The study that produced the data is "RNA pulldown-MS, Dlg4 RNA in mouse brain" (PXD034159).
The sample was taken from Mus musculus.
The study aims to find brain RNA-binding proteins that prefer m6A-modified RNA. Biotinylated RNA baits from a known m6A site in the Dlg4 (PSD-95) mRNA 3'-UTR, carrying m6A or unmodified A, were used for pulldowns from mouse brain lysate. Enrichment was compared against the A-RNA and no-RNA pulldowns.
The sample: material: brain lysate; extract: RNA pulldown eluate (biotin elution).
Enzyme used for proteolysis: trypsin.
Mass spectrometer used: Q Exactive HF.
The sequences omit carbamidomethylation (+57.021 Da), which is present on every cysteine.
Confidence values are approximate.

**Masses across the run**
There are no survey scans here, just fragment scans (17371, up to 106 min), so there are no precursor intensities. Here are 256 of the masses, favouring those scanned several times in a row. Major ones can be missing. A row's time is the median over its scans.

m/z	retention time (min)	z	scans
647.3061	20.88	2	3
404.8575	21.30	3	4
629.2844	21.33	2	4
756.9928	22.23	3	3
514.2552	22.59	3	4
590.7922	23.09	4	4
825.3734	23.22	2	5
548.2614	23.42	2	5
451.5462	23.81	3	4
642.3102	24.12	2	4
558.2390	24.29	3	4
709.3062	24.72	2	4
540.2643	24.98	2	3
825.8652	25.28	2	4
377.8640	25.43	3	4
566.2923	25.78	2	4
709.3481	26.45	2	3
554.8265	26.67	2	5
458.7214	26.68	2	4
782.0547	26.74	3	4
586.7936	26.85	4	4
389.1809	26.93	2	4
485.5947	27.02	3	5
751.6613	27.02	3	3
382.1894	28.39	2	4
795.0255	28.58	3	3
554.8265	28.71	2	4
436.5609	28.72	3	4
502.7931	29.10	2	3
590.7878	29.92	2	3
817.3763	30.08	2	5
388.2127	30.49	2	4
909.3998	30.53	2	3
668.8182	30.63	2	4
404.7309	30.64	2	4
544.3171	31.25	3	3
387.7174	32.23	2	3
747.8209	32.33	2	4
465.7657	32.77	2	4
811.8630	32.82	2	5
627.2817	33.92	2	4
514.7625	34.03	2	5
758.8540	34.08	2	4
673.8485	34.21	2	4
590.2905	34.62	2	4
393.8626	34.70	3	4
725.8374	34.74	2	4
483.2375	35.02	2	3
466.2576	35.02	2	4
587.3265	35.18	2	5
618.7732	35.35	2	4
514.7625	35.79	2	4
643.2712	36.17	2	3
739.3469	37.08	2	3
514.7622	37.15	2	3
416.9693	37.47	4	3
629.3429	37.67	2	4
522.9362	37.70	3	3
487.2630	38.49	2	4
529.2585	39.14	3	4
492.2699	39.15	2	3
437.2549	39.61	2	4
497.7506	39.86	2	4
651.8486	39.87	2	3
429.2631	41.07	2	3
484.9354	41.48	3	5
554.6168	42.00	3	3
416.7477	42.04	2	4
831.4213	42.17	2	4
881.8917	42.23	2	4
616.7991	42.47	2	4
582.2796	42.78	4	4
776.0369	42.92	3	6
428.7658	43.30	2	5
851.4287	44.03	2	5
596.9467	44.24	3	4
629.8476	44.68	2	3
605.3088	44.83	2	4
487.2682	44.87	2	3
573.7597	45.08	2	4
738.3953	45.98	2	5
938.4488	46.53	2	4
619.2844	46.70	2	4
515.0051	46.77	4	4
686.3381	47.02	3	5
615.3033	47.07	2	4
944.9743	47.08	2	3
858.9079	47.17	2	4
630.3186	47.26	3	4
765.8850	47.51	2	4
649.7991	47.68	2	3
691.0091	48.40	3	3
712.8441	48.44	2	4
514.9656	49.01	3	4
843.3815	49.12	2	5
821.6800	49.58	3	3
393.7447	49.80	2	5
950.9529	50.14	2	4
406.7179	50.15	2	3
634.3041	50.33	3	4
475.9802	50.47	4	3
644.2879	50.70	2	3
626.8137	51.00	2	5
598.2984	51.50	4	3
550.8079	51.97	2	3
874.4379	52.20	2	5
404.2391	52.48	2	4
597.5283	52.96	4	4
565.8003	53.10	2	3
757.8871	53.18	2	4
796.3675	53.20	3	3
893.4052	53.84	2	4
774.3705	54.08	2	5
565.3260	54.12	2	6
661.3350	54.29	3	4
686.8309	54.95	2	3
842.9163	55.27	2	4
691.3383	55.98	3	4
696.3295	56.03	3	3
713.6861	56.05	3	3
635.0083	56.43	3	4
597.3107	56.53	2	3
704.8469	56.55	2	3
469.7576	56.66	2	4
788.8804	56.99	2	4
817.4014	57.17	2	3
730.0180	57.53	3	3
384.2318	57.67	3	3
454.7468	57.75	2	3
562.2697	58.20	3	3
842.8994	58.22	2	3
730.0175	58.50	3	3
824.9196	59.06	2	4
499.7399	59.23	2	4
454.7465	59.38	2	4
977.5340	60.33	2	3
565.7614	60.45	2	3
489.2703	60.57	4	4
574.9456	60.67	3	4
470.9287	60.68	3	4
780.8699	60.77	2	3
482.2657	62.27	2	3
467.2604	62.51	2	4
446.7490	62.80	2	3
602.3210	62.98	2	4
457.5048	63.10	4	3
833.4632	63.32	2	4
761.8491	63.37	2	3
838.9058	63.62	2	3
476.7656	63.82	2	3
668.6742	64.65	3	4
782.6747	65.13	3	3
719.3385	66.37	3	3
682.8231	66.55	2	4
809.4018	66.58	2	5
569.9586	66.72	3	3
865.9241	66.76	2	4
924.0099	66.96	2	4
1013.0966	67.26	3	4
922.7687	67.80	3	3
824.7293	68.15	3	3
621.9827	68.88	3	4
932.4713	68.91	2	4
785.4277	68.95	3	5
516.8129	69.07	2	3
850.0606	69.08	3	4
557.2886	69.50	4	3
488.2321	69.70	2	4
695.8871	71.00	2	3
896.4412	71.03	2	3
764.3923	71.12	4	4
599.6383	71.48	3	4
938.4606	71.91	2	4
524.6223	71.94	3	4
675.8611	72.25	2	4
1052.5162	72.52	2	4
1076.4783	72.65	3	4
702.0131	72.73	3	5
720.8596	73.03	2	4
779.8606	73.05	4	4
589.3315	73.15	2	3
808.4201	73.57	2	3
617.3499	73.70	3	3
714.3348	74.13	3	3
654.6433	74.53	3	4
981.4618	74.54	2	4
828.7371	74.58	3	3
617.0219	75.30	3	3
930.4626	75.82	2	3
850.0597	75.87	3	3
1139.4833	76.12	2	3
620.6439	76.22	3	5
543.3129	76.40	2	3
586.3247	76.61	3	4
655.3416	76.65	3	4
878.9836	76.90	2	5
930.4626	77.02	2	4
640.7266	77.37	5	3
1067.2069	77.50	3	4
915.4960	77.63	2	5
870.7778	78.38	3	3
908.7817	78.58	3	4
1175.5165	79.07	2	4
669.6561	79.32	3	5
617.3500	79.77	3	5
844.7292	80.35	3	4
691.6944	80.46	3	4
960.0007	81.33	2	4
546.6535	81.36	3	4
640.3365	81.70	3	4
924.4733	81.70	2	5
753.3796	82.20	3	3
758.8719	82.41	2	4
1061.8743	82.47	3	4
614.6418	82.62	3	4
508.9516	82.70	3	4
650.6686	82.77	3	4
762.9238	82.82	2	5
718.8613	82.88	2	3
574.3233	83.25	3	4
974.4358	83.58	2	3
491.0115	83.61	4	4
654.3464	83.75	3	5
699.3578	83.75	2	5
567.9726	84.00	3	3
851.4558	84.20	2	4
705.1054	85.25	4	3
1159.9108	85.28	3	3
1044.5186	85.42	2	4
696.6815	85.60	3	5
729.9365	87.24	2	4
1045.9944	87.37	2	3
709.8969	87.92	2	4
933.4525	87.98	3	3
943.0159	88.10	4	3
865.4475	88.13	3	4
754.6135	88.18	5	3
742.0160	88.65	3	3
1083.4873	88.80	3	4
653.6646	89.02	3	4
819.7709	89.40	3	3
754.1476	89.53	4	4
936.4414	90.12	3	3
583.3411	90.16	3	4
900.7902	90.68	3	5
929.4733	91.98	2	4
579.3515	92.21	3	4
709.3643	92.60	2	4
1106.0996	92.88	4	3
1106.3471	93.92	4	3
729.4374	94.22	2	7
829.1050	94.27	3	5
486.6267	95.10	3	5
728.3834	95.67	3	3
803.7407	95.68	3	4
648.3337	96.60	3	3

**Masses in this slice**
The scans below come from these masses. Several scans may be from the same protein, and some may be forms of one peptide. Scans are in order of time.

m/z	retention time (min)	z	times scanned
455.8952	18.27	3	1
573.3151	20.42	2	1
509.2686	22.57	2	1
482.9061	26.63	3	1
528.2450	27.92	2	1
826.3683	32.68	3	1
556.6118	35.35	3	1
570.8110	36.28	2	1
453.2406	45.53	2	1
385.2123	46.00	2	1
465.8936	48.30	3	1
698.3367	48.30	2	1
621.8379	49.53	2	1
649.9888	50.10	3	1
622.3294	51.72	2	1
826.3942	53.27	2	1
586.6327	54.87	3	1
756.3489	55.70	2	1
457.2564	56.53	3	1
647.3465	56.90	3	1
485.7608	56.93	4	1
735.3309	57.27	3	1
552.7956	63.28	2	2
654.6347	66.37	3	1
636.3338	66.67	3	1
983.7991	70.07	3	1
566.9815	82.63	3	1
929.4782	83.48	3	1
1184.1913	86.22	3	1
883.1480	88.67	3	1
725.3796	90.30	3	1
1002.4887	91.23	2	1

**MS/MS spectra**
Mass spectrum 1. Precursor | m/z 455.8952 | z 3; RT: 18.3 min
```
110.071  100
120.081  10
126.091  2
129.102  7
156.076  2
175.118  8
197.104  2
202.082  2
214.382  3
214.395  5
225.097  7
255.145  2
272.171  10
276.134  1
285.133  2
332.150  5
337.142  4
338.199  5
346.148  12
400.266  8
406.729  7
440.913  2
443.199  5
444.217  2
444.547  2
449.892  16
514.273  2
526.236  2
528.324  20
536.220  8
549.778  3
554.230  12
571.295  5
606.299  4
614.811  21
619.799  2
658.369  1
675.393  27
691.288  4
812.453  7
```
Peak identities: 110.071 -> immonium H | 675.393 -> y5 | 614.811 -> y10²⁺ | 528.324 -> y4 | 449.892 -> prec-H2O³⁺ | 554.230 -> b5 | 346.148 -> b6²⁺ | 120.081 -> immonium F | 272.171 -> y2 | 175.118 -> y1 | 536.220 -> b5-H2O | 400.266 -> y3 | 225.097 -> b2 | 406.729 -> y6²⁺ | 812.453 -> y6 | 571.295 -> y9²⁺ | 338.199 -> y5²⁺ | 606.299 -> y10-NH3²⁺ | 691.288 -> b6 | 337.142 -> b6-H2O²⁺ | 514.273 -> y8²⁺ | 202.082 -> int(SN) | 255.145 -> y2-NH3 | 197.104 -> a2 | 526.236 -> a5 | 285.133 -> int(HF) | 658.369 -> y5-NH3 | 276.134 -> int(FQ)
Peptide matches:
1) HSNSQHFQKPR	99%

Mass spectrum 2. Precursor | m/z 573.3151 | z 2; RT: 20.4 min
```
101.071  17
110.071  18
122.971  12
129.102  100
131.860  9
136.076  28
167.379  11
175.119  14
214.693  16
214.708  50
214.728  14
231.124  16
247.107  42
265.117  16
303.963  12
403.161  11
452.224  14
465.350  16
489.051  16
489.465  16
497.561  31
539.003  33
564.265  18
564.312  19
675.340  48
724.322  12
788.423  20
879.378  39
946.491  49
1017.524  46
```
Peak identities: 946.491 -> y9 | 675.340 -> y6 | 1017.524 -> y10 | 788.423 -> y7 | 564.312 -> prec-H2O²⁺ | 175.119 -> y1
Peptide matches:
1) KAGTITSTPNR	99%

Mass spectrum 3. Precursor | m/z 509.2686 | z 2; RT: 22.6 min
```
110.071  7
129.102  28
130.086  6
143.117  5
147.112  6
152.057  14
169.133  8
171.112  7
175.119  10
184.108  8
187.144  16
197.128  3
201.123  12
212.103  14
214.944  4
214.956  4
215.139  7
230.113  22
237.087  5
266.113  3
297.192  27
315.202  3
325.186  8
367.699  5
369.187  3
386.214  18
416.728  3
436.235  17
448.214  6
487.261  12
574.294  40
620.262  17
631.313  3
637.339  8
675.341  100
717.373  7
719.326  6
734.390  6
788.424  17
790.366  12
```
Against scan 2, this peptide measures about 128.09 Da lighter. Recurring here: that scan's y1, y6 and y7.
Peak identities: 675.341 -> y6 | 574.294 -> y5 | 230.113 -> b3 | 386.214 -> y3 | 788.424 -> y7 | 436.235 -> y8-H2O²⁺ | 187.144 -> int(TI-CO) | 212.103 -> b3-H2O | 487.261 -> y4 | 175.119 -> y1 | 325.186 -> b4-H2O | 215.139 -> int(TI) | 369.187 -> y3-NH3 | 197.128 -> int(TI-H2O)
Peptide matches:
1) AGTITSTPNR	99%

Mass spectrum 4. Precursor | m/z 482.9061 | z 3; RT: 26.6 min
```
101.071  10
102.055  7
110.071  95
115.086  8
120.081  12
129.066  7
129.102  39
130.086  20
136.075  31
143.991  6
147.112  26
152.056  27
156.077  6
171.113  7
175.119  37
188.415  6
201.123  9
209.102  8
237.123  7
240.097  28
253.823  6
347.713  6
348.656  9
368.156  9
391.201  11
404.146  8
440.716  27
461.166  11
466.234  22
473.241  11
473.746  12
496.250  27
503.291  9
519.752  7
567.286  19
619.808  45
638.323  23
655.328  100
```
Peak identities: 655.328 -> y12²⁺ | 110.071 -> immonium H | 619.808 -> y11²⁺ | 175.119 -> y1 | 136.075 -> immonium Y | 496.250 -> y4 | 440.716 -> b8²⁺ | 638.323 -> y6 | 567.286 -> y5 | 348.656 -> b6²⁺ | 209.102 -> b2 | 519.752 -> b10²⁺ | 102.055 -> immonium E
Peptide matches:
1) HASRDELAASAYR	99%

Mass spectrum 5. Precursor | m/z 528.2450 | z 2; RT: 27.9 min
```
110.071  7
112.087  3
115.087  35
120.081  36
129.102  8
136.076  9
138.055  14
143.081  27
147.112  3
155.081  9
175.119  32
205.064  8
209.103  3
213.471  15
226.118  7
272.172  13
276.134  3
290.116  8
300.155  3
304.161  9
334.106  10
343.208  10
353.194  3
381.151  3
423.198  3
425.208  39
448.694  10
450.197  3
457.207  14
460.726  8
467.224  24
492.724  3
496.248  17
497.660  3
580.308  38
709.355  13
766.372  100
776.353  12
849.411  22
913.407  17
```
Peak identities: 766.372 -> y6 | 425.208 -> y7-CH4SO²⁺ | 580.308 -> y4 | 115.087 -> a2 | 175.119 -> y1 | 143.081 -> b2 | 467.224 -> y3 | 849.411 -> y7-CH4SO | 913.407 -> y7 | 496.248 -> prec-CH4SO²⁺ | 457.207 -> y7²⁺ | 709.355 -> y5 | 334.106 -> int(M[Oxidation]GE) | 448.694 -> y7-NH3²⁺ | 304.161 -> y2 | 136.076 -> immonium Y | 290.116 -> b3 | 460.726 -> y8-CH4SO²⁺ | 205.064 -> int(M[Oxidation]G) | 226.118 -> b3-CH4SO | 112.087 -> immonium R-NH3 | 300.155 -> int(GEL) | 492.724 -> y8²⁺ | 450.197 -> y3-NH3
Peptide matches:
1) AAM[Oxidation]GELYER	99%

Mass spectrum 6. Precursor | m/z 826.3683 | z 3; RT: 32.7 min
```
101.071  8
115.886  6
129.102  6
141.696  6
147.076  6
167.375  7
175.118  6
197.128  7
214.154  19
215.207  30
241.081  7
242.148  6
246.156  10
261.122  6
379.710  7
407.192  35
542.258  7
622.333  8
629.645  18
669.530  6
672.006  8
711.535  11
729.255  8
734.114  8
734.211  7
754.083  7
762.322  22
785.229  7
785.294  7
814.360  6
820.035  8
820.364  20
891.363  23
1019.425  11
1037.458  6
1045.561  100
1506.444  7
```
Peak identities: none
Peptide matches: unassigned

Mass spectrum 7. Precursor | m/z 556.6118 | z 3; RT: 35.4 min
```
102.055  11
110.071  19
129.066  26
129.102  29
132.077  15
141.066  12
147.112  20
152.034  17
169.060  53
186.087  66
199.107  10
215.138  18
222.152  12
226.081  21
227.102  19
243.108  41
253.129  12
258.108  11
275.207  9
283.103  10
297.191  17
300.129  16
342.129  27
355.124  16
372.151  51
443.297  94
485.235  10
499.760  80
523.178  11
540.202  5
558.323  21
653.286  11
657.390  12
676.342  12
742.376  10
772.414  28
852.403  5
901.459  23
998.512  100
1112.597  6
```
Peak identities: 998.512 -> y9 | 443.297 -> y4 | 499.760 -> y9²⁺ | 186.087 -> b2 | 169.060 -> b2-NH3 | 372.151 -> int(NQE) | 243.108 -> int(QN) | 129.102 -> y1-H2O | 772.414 -> y7 | 342.129 -> int(PED) | 901.459 -> y8 | 558.323 -> y5 | 147.112 -> y1 | 227.102 -> int(PE) | 297.191 -> int(PAK) | 300.129 -> b3 | 222.152 -> y4²⁺ | 676.342 -> y12-NH3²⁺ | 657.390 -> y6 | 258.108 -> int(QE) | 653.286 -> b6-NH3 | 102.055 -> immonium E | 283.103 -> b3-NH3 | 199.107 -> int(PE-CO) | 485.235 -> int(NQEL) | 275.207 -> y2 | 540.202 -> b5-NH3
Peptide matches:
1) GQNQELPEDVDPAKK	99%

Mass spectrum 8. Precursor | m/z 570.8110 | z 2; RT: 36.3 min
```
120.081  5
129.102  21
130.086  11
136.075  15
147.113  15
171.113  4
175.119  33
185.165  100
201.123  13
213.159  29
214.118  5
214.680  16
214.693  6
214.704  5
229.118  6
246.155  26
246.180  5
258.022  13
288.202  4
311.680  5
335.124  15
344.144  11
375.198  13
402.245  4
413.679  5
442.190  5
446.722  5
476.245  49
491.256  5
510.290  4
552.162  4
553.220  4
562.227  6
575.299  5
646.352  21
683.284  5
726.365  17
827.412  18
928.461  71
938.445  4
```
Peak identities: 185.165 -> a2 | 928.461 -> y8 | 213.159 -> b2 | 129.102 -> y1-H2O | 827.412 -> y7 | 726.365 -> y6 | 147.113 -> y1 | 136.075 -> immonium Y | 201.123 -> int(VT) | 130.086 -> y1-NH3 | 246.180 -> y2 | 510.290 -> y4
Peptide matches:
1) LVTTSETYVK	99%

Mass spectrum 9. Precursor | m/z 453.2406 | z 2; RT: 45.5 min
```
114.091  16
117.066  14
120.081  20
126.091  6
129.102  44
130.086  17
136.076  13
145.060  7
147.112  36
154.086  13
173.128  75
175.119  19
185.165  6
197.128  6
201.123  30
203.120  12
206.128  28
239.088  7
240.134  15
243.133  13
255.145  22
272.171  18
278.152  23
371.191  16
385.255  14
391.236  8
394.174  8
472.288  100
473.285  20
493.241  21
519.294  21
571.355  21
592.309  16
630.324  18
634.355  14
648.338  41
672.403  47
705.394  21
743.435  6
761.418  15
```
Peak identities: 129.102 -> y1-H2O | 648.338 -> y5 | 147.112 -> y1 | 278.152 -> y2 | 519.294 -> y4 | 630.324 -> y5-H2O | 130.086 -> y1-NH3 | 371.191 -> int(LEQ) | 761.418 -> y6 | 240.134 -> b3-H2O | 117.066 -> a2 | 391.236 -> y3 | 145.060 -> b2
Peptide matches:
1) GSLEQIMK	99%

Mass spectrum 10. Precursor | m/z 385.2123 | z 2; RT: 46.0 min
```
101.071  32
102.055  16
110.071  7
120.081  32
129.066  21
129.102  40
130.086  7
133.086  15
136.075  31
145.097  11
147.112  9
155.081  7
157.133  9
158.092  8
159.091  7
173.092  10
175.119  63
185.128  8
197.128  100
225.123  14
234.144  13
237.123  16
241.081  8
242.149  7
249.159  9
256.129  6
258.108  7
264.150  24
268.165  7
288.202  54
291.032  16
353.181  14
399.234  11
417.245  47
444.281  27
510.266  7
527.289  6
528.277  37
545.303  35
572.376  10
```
Peak identities: 175.119 -> y1 | 288.202 -> y2 | 417.245 -> y3 | 102.055 -> immonium E | 353.181 -> b4 | 399.234 -> y3-H2O | 158.092 -> y1-NH3 | 256.129 -> b3
Peptide matches:
1) SPAPELR	95%

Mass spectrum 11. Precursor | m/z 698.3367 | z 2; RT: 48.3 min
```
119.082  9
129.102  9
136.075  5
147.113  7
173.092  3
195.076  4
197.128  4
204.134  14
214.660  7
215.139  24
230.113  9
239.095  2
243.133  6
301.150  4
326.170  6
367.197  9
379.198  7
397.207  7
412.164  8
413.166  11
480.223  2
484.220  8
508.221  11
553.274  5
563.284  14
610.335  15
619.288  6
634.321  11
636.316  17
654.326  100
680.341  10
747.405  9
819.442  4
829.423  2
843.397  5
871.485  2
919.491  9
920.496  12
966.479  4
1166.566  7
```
Peak identities: 204.134 -> y2 | 413.166 -> b4-NH3 | 230.113 -> b2 | 129.102 -> y1-H2O | 367.197 -> y3 | 147.113 -> y1 | 1166.566 -> y9 | 553.274 -> y4 | 136.075 -> immonium Y | 843.397 -> b7 | 966.479 -> y7 | 301.150 -> b3 | 829.423 -> y6
Peptide matches:
1) TQAEHYLWYGK	99%

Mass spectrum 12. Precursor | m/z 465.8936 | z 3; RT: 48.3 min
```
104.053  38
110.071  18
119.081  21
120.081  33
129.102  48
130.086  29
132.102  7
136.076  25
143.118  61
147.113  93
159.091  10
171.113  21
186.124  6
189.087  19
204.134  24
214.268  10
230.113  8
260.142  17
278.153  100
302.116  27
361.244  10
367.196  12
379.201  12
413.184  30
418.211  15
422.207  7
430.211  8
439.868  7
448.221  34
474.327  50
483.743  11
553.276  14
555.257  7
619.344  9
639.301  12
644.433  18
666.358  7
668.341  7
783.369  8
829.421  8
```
The same neutral mass as scan 11, in a different charge state and at about the same time. The peaks in common include scan 11's b2, y1, y2, y3, y4 and y6.
Peak identities: 147.113 -> y1 | 129.102 -> y1-H2O | 130.086 -> y1-NH3 | 136.076 -> immonium Y | 204.134 -> y2 | 110.071 -> immonium H | 553.276 -> y4 | 639.301 -> y10-NH3²⁺ | 367.196 -> y3 | 483.743 -> y7²⁺ | 159.091 -> immonium W | 230.113 -> b2 | 829.421 -> y6 | 666.358 -> y5 | 422.207 -> b7²⁺ | 186.124 -> y2-H2O
Peptide matches:
1) TQAEHYLWYGK	99%

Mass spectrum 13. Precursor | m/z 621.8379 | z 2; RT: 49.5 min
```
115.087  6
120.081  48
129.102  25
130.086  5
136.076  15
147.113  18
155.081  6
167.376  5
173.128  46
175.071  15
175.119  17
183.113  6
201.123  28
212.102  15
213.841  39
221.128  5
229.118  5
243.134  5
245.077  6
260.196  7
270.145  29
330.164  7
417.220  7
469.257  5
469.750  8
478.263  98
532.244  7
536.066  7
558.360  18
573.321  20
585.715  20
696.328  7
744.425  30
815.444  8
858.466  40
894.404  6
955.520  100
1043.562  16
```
Peak identities: 955.520 -> y9 | 478.263 -> y9²⁺ | 173.128 -> int(SL-CO) | 858.466 -> y8 | 744.425 -> y7 | 270.145 -> b3-H2O | 201.123 -> int(SL) | 129.102 -> y1-H2O | 558.360 -> y5 | 147.113 -> y1 | 175.071 -> b2 | 212.102 -> int(PN) | 469.750 -> y9-NH3²⁺ | 260.196 -> y2 | 183.113 -> int(SL-H2O) | 469.257 -> y9-H2O²⁺ | 130.086 -> y1-NH3
Peptide matches:
1) SSLPNGEGLQLK	99%

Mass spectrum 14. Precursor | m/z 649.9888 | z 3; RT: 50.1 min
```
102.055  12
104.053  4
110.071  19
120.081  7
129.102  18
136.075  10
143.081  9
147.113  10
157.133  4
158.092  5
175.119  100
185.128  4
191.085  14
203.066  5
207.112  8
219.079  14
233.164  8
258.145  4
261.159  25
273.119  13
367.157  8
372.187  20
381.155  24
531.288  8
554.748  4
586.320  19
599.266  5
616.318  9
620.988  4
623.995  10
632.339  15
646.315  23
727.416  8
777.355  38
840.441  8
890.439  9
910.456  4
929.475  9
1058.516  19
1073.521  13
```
Peak identities: 777.355 -> y6 | 646.315 -> y5 | 1058.516 -> b10 | 129.102 -> y1-H2O | 219.079 -> b2 | 191.085 -> a2 | 102.055 -> immonium E | 147.113 -> y1 | 929.475 -> b9 | 890.439 -> y7 | 727.416 -> b7 | 531.288 -> y4 | 599.266 -> int(PAVSDE) | 104.053 -> immonium M | 258.145 -> y2-NH3
Peptide matches:
1) SMIKPAVSDEIMDQQQK	99%

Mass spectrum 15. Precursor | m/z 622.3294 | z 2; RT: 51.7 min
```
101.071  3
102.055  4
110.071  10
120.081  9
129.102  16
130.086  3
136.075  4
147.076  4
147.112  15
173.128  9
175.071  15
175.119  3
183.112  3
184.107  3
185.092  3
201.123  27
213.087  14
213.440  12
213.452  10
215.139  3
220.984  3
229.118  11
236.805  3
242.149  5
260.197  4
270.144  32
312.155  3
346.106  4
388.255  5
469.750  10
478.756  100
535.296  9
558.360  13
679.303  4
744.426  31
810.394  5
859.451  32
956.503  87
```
Compared with scan 13, the neutral mass is about 0.98 Da heavier. The peaks in common include that scan's b2, y1, y2, y5 and y7. Shifted by that mass, divided by the ion's charge: scan 13's y8 to 859.451, y9 to 956.503, y9²⁺ to 478.756.
Peak identities: 478.756 -> y9²⁺ | 956.503 -> y9 | 270.144 -> b3-H2O | 859.451 -> y8 | 744.426 -> y7 | 201.123 -> int(SL) | 129.102 -> y1-H2O | 175.071 -> b2 | 147.112 -> y1 | 213.087 -> int(PN[Deamidated]) | 558.360 -> y5 | 469.750 -> y9-H2O²⁺ | 535.296 -> y10²⁺ | 173.128 -> int(SL-CO) | 388.255 -> y3 | 242.149 -> int(LQ) | 147.076 -> a2 | 102.055 -> immonium E | 260.197 -> y2 | 183.112 -> int(SL-H2O) | 130.086 -> y1-NH3 | 185.092 -> int(PN[Deamidated]-CO) | 101.071 -> immonium Q
Peptide matches:
1) SSLPN[Deamidated]GEGLQLK	99%

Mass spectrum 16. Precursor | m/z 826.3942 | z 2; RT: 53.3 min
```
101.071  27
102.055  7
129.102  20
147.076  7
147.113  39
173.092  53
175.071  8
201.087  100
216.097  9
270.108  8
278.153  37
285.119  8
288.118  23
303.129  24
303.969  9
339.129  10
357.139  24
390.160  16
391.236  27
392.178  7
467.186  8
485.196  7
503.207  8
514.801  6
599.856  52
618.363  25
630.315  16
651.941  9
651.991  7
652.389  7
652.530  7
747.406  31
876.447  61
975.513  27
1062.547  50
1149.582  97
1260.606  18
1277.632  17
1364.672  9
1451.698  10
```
Peak identities: 201.087 -> b2 | 1149.582 -> y10 | 876.447 -> y7 | 173.092 -> a2 | 1062.547 -> y9 | 147.113 -> y1 | 278.153 -> y2 | 747.406 -> y6 | 101.071 -> immonium Q | 975.513 -> y8 | 391.236 -> y3 | 618.363 -> y5 | 357.139 -> b4-H2O | 303.129 -> int(SSQ) | 288.118 -> b3 | 129.102 -> y1-H2O | 1260.606 -> y11-NH3 | 1277.632 -> y11 | 390.160 -> int(SSQS) | 630.315 -> y11-H2O²⁺ | 1451.698 -> y13 | 1364.672 -> y12 | 216.097 -> int(SQ) | 175.071 -> int(SS) | 285.119 -> int(SSQ-H2O) | 503.207 -> b5 | 270.108 -> b3-H2O | 147.076 -> int(SS-CO) | 485.196 -> b5-H2O | 102.055 -> immonium E
Peptide matches:
1) AESSQSSVEENLLMK	99%

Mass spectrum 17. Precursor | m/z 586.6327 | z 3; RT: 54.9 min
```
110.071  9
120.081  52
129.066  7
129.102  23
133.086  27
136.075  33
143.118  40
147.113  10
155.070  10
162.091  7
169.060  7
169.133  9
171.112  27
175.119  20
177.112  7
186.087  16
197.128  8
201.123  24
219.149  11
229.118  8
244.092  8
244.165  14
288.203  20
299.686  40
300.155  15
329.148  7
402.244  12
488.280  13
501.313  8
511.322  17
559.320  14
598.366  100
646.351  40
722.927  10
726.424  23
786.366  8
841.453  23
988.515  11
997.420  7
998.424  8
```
Peak identities: 598.366 -> y5 | 120.081 -> immonium F | 299.686 -> y5²⁺ | 143.118 -> a2 | 171.112 -> b2 | 201.123 -> int(VE-CO) | 726.424 -> y7 | 841.453 -> y8 | 175.119 -> y1 | 300.155 -> b3 | 402.244 -> y3 | 988.515 -> y9 | 169.133 -> int(PV-CO) | 244.092 -> int(DQ) | 229.118 -> int(VE) | 501.313 -> y4 | 197.128 -> int(PV) | 129.066 -> int(GA)
Peptide matches:
1) AVEVDQQFDGAPVQVR	99%

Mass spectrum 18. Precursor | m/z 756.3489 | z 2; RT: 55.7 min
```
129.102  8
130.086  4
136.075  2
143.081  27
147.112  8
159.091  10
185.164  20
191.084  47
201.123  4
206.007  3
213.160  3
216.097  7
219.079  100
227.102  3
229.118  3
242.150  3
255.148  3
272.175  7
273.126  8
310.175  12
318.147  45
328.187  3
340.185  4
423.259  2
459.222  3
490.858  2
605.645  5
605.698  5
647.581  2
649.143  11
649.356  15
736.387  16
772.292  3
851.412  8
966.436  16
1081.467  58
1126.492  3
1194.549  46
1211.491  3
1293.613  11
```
Peak identities: 219.079 -> b2 | 1081.467 -> y9 | 191.084 -> a2 | 1194.549 -> y10 | 318.147 -> b3 | 185.164 -> int(VL-CO) | 966.436 -> y8 | 736.387 -> y6 | 649.356 -> y5 | 310.175 -> y2 | 1293.613 -> y11 | 147.112 -> y1 | 129.102 -> y1-H2O | 851.412 -> y7 | 340.185 -> int(PEI) | 130.086 -> y1-NH3 | 201.123 -> int(LD-CO) | 227.102 -> int(PE) | 213.160 -> int(VL) | 328.187 -> int(VLD) | 229.118 -> int(LD) | 136.075 -> immonium Y | 423.259 -> y3
Peptide matches:
1) SMVLDDDSPEIYK	99%

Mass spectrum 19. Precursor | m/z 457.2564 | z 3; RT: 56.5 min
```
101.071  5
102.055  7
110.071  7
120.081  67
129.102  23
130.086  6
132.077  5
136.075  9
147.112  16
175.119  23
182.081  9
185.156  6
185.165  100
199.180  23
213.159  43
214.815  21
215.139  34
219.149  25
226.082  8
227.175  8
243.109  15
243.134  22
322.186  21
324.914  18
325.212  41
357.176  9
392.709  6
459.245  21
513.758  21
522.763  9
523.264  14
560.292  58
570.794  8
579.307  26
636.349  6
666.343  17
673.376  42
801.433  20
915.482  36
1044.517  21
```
Peak identities: 185.165 -> a2 | 120.081 -> immonium F | 560.292 -> y4 | 213.159 -> b2 | 673.376 -> y5 | 915.482 -> y7 | 215.139 -> int(IT) | 579.307 -> y9²⁺ | 175.119 -> y1 | 199.180 -> int(LL-CO) | 243.134 -> int(LE) | 513.758 -> y8-H2O²⁺ | 459.245 -> y3 | 1044.517 -> y8 | 322.186 -> y2 | 801.433 -> y6 | 243.109 -> int(NQ) | 357.176 -> int(LEN) | 522.763 -> y8²⁺ | 570.794 -> y9-NH3²⁺ | 227.175 -> int(LL) | 110.071 -> immonium H | 102.055 -> immonium E | 392.709 -> y6-NH3²⁺ | 101.071 -> immonium Q
Peptide matches:
1) VLLENQITHFR	99%

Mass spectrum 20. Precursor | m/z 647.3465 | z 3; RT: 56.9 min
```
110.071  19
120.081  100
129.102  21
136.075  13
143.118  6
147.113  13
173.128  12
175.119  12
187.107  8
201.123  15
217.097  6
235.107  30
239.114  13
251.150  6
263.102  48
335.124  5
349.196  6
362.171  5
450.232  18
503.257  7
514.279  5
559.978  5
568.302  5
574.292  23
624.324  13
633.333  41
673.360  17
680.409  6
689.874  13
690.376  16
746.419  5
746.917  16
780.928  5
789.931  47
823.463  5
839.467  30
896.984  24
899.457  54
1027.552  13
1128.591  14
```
Peak identities: 120.081 -> immonium F | 899.457 -> y8 | 263.102 -> b2 | 789.931 -> y14²⁺ | 633.333 -> y11²⁺ | 839.467 -> y15²⁺ | 235.107 -> a2 | 896.984 -> y16²⁺ | 574.292 -> y5 | 110.071 -> immonium H | 450.232 -> y8²⁺ | 673.360 -> y6 | 690.376 -> y12²⁺ 13C | 201.123 -> int(SL) | 1128.591 -> y10 | 239.114 -> int(HT) | 1027.552 -> y9 | 689.874 -> y12²⁺ | 624.324 -> y11-H2O²⁺ | 175.119 -> y1 | 173.128 -> int(SL-CO) | 187.107 -> int(VS) | 503.257 -> y4 | 251.150 -> int(LH) | 514.279 -> y9²⁺ | 780.928 -> y14-H2O²⁺ | 559.978 -> y15³⁺ | 362.171 -> b3 | 746.419 -> y13²⁺
Peptide matches:
1) FDVSLLHTKPEVAAQER	99%

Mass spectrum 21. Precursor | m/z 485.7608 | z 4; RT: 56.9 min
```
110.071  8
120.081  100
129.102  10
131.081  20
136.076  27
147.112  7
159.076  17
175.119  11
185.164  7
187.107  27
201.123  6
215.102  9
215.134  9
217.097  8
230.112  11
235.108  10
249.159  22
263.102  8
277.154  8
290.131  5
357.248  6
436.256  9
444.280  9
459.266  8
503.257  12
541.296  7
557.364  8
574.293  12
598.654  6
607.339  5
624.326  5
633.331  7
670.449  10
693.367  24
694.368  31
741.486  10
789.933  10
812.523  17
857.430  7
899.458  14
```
Same neutral mass as scan 20, at another charge and at about the same time. Shared peaks include that scan's b2, y1, y4, y5, y8, y11²⁺ and y14²⁺.
Peak identities: 120.081 -> immonium F | 899.458 -> y8 | 503.257 -> y4 | 574.293 -> y5 | 175.119 -> y1 | 235.108 -> a2 | 789.933 -> y14²⁺ | 110.071 -> immonium H | 263.102 -> b2 | 633.331 -> y11²⁺ | 624.326 -> y11-H2O²⁺
Peptide matches:
1) FDVSLLHTKPEVAAQER	90%

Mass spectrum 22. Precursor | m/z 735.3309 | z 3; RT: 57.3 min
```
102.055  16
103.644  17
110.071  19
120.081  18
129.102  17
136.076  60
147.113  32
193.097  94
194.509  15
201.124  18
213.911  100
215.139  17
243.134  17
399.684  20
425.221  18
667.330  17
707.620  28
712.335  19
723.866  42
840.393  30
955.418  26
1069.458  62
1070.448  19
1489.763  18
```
Peak identities: 193.097 -> a2 | 1069.458 -> y10 | 136.076 -> immonium Y | 147.113 -> y1 | 840.393 -> y8 | 955.418 -> y9 | 712.335 -> y6 | 425.221 -> y3 | 201.124 -> int(TV) | 120.081 -> immonium F | 129.102 -> y1-H2O | 102.055 -> immonium E
Peptide matches:
1) GYPSSTNVETVNDGAESAMFK	90%

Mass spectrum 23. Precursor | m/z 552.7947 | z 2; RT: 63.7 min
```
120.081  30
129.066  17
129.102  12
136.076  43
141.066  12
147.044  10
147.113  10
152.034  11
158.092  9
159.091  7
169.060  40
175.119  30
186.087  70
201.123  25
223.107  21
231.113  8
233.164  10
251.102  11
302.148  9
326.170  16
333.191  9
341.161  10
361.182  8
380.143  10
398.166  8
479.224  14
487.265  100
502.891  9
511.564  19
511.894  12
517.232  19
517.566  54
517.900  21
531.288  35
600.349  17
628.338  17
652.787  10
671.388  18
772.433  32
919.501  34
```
Peak identities: 487.265 -> y4 | 186.087 -> b2 | 169.060 -> b2-NH3 | 919.501 -> y8 | 772.433 -> y7 | 120.081 -> immonium F | 671.388 -> y6 | 600.349 -> y5 | 129.102 -> y1-H2O | 341.161 -> int(PGW) | 147.113 -> y1 | 158.092 -> a2 | 333.191 -> y2 | 159.091 -> immonium W
Peptide matches:
1) GQFTALPGWK	99%

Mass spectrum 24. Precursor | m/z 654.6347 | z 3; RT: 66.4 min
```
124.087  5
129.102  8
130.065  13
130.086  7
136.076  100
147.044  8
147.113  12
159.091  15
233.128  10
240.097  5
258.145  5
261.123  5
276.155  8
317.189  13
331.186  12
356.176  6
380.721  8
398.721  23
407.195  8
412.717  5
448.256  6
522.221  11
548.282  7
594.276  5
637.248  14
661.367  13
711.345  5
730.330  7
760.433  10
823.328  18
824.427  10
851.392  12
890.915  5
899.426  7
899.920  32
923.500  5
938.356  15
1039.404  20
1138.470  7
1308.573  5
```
Peak identities: none
Peptide matches: no reliable match

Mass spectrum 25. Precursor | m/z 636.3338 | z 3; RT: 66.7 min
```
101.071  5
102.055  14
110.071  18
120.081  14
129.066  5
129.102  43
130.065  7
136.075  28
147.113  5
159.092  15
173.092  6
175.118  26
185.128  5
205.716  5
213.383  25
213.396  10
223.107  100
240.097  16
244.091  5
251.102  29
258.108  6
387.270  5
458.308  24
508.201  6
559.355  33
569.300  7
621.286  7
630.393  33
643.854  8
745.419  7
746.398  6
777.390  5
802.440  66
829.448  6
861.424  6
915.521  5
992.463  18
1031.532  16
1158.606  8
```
Peak identities: 223.107 -> a2 | 802.440 -> y8 | 559.355 -> y5 | 630.393 -> y6 | 251.102 -> b2 | 136.075 -> immonium Y | 175.118 -> y1 | 458.308 -> y4 | 992.463 -> b8 | 240.097 -> int(EQ-H2O) | 102.055 -> immonium E | 643.854 -> y12²⁺ | 1158.606 -> y11 | 745.419 -> y7 | 621.286 -> b5 | 258.108 -> int(EQ) | 508.201 -> b4 | 173.092 -> int(AT) | 387.270 -> y3 | 915.521 -> y9 | 185.128 -> int(AI) | 244.091 -> int(NE) | 101.071 -> immonium Q
Peptide matches:
1) SYEQLKNELGDATAIVR	99%

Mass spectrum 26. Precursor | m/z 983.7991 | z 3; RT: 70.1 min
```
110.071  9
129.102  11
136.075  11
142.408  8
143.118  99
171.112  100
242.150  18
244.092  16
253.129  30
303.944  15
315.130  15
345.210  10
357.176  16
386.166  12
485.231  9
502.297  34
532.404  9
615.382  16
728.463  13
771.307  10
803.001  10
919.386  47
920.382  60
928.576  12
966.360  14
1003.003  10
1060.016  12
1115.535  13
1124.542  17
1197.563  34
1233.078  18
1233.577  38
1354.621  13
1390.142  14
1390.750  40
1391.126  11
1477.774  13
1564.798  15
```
Peak identities: 171.112 -> b2 | 143.118 -> a2 | 1390.750 -> y12 | 1233.577 -> y22²⁺ 13C | 1197.563 -> y21²⁺ | 502.297 -> y4 | 242.150 -> b3 | 1233.078 -> y22²⁺ | 244.092 -> int(DQ) | 615.382 -> y5 | 357.176 -> b4 | 315.130 -> int(ADQ) | 1390.142 -> y25²⁺ | 728.463 -> y6 | 1115.535 -> y20-NH3²⁺ | 1354.621 -> y24²⁺ | 1477.774 -> y13 | 928.576 -> y8 | 386.166 -> int(ADQA) | 1060.016 -> y19²⁺ | 129.102 -> y1-H2O | 136.075 -> immonium Y | 110.071 -> immonium H | 485.231 -> b5
Peptide matches:
1) AVADQAM[Oxidation]QDNSTHSSPDSYSLLLNQLK	99%

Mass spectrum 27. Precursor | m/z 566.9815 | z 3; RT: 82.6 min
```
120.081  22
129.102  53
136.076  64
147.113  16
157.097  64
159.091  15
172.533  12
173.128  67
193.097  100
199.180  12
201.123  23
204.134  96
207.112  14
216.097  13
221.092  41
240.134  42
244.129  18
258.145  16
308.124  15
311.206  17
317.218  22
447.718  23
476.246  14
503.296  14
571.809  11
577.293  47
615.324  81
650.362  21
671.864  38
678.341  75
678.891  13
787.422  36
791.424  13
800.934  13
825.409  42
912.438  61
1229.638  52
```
Peak identities: 204.134 -> y2 | 615.324 -> y10²⁺ | 173.128 -> int(SL-CO) | 157.097 -> b2 | 129.102 -> a2 | 1229.638 -> y10 | 240.134 -> int(GSL-H2O) | 671.864 -> y11²⁺ | 787.422 -> y6 | 201.123 -> int(SL) | 317.218 -> y3 | 120.081 -> immonium F | 650.362 -> y5 | 244.129 -> b3 | 258.145 -> int(GSL) | 147.113 -> y1 | 159.091 -> immonium W | 503.296 -> y4 | 791.424 -> y14-H2O²⁺ | 216.097 -> int(SQ) | 571.809 -> y9²⁺
Peptide matches:
1) VGSLLSQNIHFWIGK	99%

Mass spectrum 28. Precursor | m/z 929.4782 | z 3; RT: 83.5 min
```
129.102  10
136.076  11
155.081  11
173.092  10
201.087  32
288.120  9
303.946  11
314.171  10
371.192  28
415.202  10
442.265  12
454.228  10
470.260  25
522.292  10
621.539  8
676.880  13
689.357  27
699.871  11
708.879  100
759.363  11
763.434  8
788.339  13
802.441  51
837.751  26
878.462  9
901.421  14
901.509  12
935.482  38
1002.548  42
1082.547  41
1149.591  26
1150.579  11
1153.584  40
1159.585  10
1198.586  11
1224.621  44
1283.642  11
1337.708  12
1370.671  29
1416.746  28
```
Peak identities: 708.879 -> y13²⁺ | 802.441 -> y7 | 1002.548 -> y9 | 201.087 -> b2 | 1370.671 -> b14 | 1416.746 -> y13 | 371.192 -> b4 | 689.357 -> y6 | 1149.591 -> y10 | 470.260 -> b5 | 676.880 -> y13-CH4SO²⁺ | 442.265 -> a5 | 901.509 -> y8 | 699.871 -> y13-H2O²⁺ | 1283.642 -> b13 | 1150.579 -> y22-NH3²⁺ | 155.081 -> int(PG) | 415.202 -> int(PGLM[Oxidation]) | 173.092 -> a2 | 314.171 -> b3
Peptide matches:
1) AEIGVIEGDKEAASPGLM[Oxidation]TVLQDTLGR	90%

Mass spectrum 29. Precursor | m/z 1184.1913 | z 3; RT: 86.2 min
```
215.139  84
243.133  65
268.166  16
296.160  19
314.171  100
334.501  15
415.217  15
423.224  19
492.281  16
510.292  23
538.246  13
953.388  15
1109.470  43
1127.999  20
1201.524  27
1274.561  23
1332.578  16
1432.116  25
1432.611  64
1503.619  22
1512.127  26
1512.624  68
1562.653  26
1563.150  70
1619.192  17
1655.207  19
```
Peak identities: 314.171 -> b3 | 215.139 -> a2 | 1563.150 -> y28²⁺ 13C | 1512.624 -> y27²⁺ 13C | 243.133 -> b2 | 1432.611 -> y26²⁺ 13C | 1109.470 -> y10 | 1562.653 -> y28²⁺ | 1512.127 -> y27²⁺ | 1432.116 -> y26²⁺ | 510.292 -> b5-H2O | 1274.561 -> y23²⁺ | 1503.619 -> y27-NH3²⁺ | 296.160 -> b3-H2O | 423.224 -> y3 | 1619.192 -> y29²⁺ | 953.388 -> y8 | 538.246 -> y4
Peptide matches:
1) ELALTCAEDFFYTAHGGNTTIEGVNDADDFEK	90%

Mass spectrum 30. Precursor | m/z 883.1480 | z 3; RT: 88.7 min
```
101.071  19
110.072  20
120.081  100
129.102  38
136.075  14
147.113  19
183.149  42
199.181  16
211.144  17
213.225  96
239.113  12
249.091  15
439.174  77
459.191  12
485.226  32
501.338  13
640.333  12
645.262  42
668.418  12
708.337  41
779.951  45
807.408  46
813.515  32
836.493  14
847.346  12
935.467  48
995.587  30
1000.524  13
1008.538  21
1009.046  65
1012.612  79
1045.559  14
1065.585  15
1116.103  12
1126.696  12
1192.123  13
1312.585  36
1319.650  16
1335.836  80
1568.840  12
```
Peak identities: 1335.836 -> y12 | 1012.612 -> y9 | 935.467 -> b9 | 807.408 -> b8 | 708.337 -> b7 | 129.102 -> y1-H2O | 1312.585 -> b12 | 813.515 -> y7 | 995.587 -> y9-NH3 | 110.072 -> immonium H | 147.113 -> y1 | 101.071 -> immonium Q | 501.338 -> y4 | 668.418 -> y12²⁺
Peptide matches:
1) NLHQSGAVQTM[Oxidation]EPLIQAAQLLQLK	90%

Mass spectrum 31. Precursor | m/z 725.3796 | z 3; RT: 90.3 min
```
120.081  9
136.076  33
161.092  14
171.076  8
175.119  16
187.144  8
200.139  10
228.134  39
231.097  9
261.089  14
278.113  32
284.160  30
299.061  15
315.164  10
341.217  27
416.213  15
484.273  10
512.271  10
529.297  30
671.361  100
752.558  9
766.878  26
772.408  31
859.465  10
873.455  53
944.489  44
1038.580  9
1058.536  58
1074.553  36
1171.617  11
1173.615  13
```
Peak identities: 671.361 -> y5 | 1058.536 -> y9 | 873.455 -> y7 | 944.489 -> y8 | 228.134 -> int(LN) | 136.076 -> immonium Y | 772.408 -> y6 | 529.297 -> b5 | 284.160 -> b3-H2O | 341.217 -> int(LNL) | 766.878 -> y13²⁺ | 175.119 -> y1 | 416.213 -> b4 | 161.092 -> a2 | 261.089 -> int(ME) | 1171.617 -> y10 | 200.139 -> int(LN-CO) | 512.271 -> b5-NH3 | 315.164 -> int(SLN) | 231.097 -> int(ET) | 171.076 -> b2-H2O
Peptide matches:
1) TSLNLLMETLNATTPHYVR	99%

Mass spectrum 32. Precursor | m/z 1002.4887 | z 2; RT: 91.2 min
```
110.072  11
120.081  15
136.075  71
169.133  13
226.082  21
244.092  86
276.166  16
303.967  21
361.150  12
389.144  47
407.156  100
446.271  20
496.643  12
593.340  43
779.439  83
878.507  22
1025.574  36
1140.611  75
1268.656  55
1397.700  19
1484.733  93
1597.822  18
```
Peak identities: 407.156 -> b3 | 1484.733 -> y13 | 244.092 -> b2 | 779.439 -> y7 | 1140.611 -> y10 | 136.075 -> immonium Y | 1268.656 -> y11 | 389.144 -> b3-H2O | 593.340 -> y5 | 1025.574 -> y9 | 878.507 -> y8 | 226.082 -> b2-H2O | 446.271 -> y4 | 1397.700 -> y12 | 1597.822 -> y14 | 276.166 -> y2 | 120.081 -> immonium F
Peptide matches:
1) ENYLSEQDFVSVFGITR	99%

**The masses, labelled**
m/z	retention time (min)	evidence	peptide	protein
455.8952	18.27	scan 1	HSNSQHFQKPR	Myo5b
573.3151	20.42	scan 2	KAGTITSTPNR	Ppm1h
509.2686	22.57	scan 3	AGTITSTPNR	Ppm1h
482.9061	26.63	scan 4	HASRDELAASAYR	Avil
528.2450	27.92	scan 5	AAM[Oxidation]GELYER	Nefh
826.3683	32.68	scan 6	unknown	-
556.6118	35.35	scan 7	GQNQELPEDVDPAKK	Avil
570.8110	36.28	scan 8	LVTTSETYVK	Myo5b
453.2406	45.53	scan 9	GSLEQIMK	Mark1
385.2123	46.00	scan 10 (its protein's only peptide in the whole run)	SPAPELR	cDNA sequence BC034090 (A0A087WP46) (rests on one peptide)
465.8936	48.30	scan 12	TQAEHYLWYGK	Avil
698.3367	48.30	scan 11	TQAEHYLWYGK	Avil
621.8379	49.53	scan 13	SSLPNGEGLQLK	Ppm1h
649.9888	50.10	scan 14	SMIKPAVSDEIMDQQQK	Avil
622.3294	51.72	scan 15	SSLPN[Deamidated]GEGLQLK	Ppm1h
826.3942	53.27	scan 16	AESSQSSVEENLLMK	Myo5b
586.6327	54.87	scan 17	AVEVDQQFDGAPVQVR	Avil
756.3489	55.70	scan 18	SMVLDDDSPEIYK	Nexn
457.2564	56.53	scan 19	VLLENQITHFR	Cadps
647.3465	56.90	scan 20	FDVSLLHTKPEVAAQER	Avil
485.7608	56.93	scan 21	FDVSLLHTKPEVAAQER	Avil
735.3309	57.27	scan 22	GYPSSTNVETVNDGAESAMFK	Avil
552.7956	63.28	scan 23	GQFTALPGWK	Avil
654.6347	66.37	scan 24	unknown	-
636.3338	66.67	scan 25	SYEQLKNELGDATAIVR	Avil
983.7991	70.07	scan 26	AVADQAM[Oxidation]QDNSTHSSPDSYSLLLNQLK	Myo5b
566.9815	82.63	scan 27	VGSLLSQNIHFWIGK	Avil
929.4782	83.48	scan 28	AEIGVIEGDKEAASPGLM[Oxidation]TVLQDTLGR	Avil
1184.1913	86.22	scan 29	ELALTCAEDFFYTAHGGNTTIEGVNDADDFEK	Myo5b
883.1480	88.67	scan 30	NLHQSGAVQTM[Oxidation]EPLIQAAQLLQLK	Myo5b
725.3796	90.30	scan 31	TSLNLLMETLNATTPHYVR	Myo5b
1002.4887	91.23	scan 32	ENYLSEQDFVSVFGITR	Avil

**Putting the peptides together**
- Scans 1, 8, 16, 26, 29, 30 and 31: 7 peptides of Unconventional myosin-Vb (Myo5b, P21271). These scans cover residues 276-307, 381-390, 532-542, 639-657, 1045-1059, 1218-1244 and 1697-1720 of its 1818 residues.
- Scans 2, 3, 13 and 15: 3 peptides of Protein phosphatase 1H (Ppm1h, Q3UYC0). These scans cover residues 106-116 and 122-133 of its 513 residues.
- Scans 4, 7, 11, 12, 14, 17, 20, 21, 22, 23, 25, 27, 28 and 32: 12 peptides of Advillin (Avil, O88398). These scans cover residues 51-65, 203-229, 231-247, 320-340, 372-388, 447-475, 547-557, 721-737 and 767-808 of its 819 residues.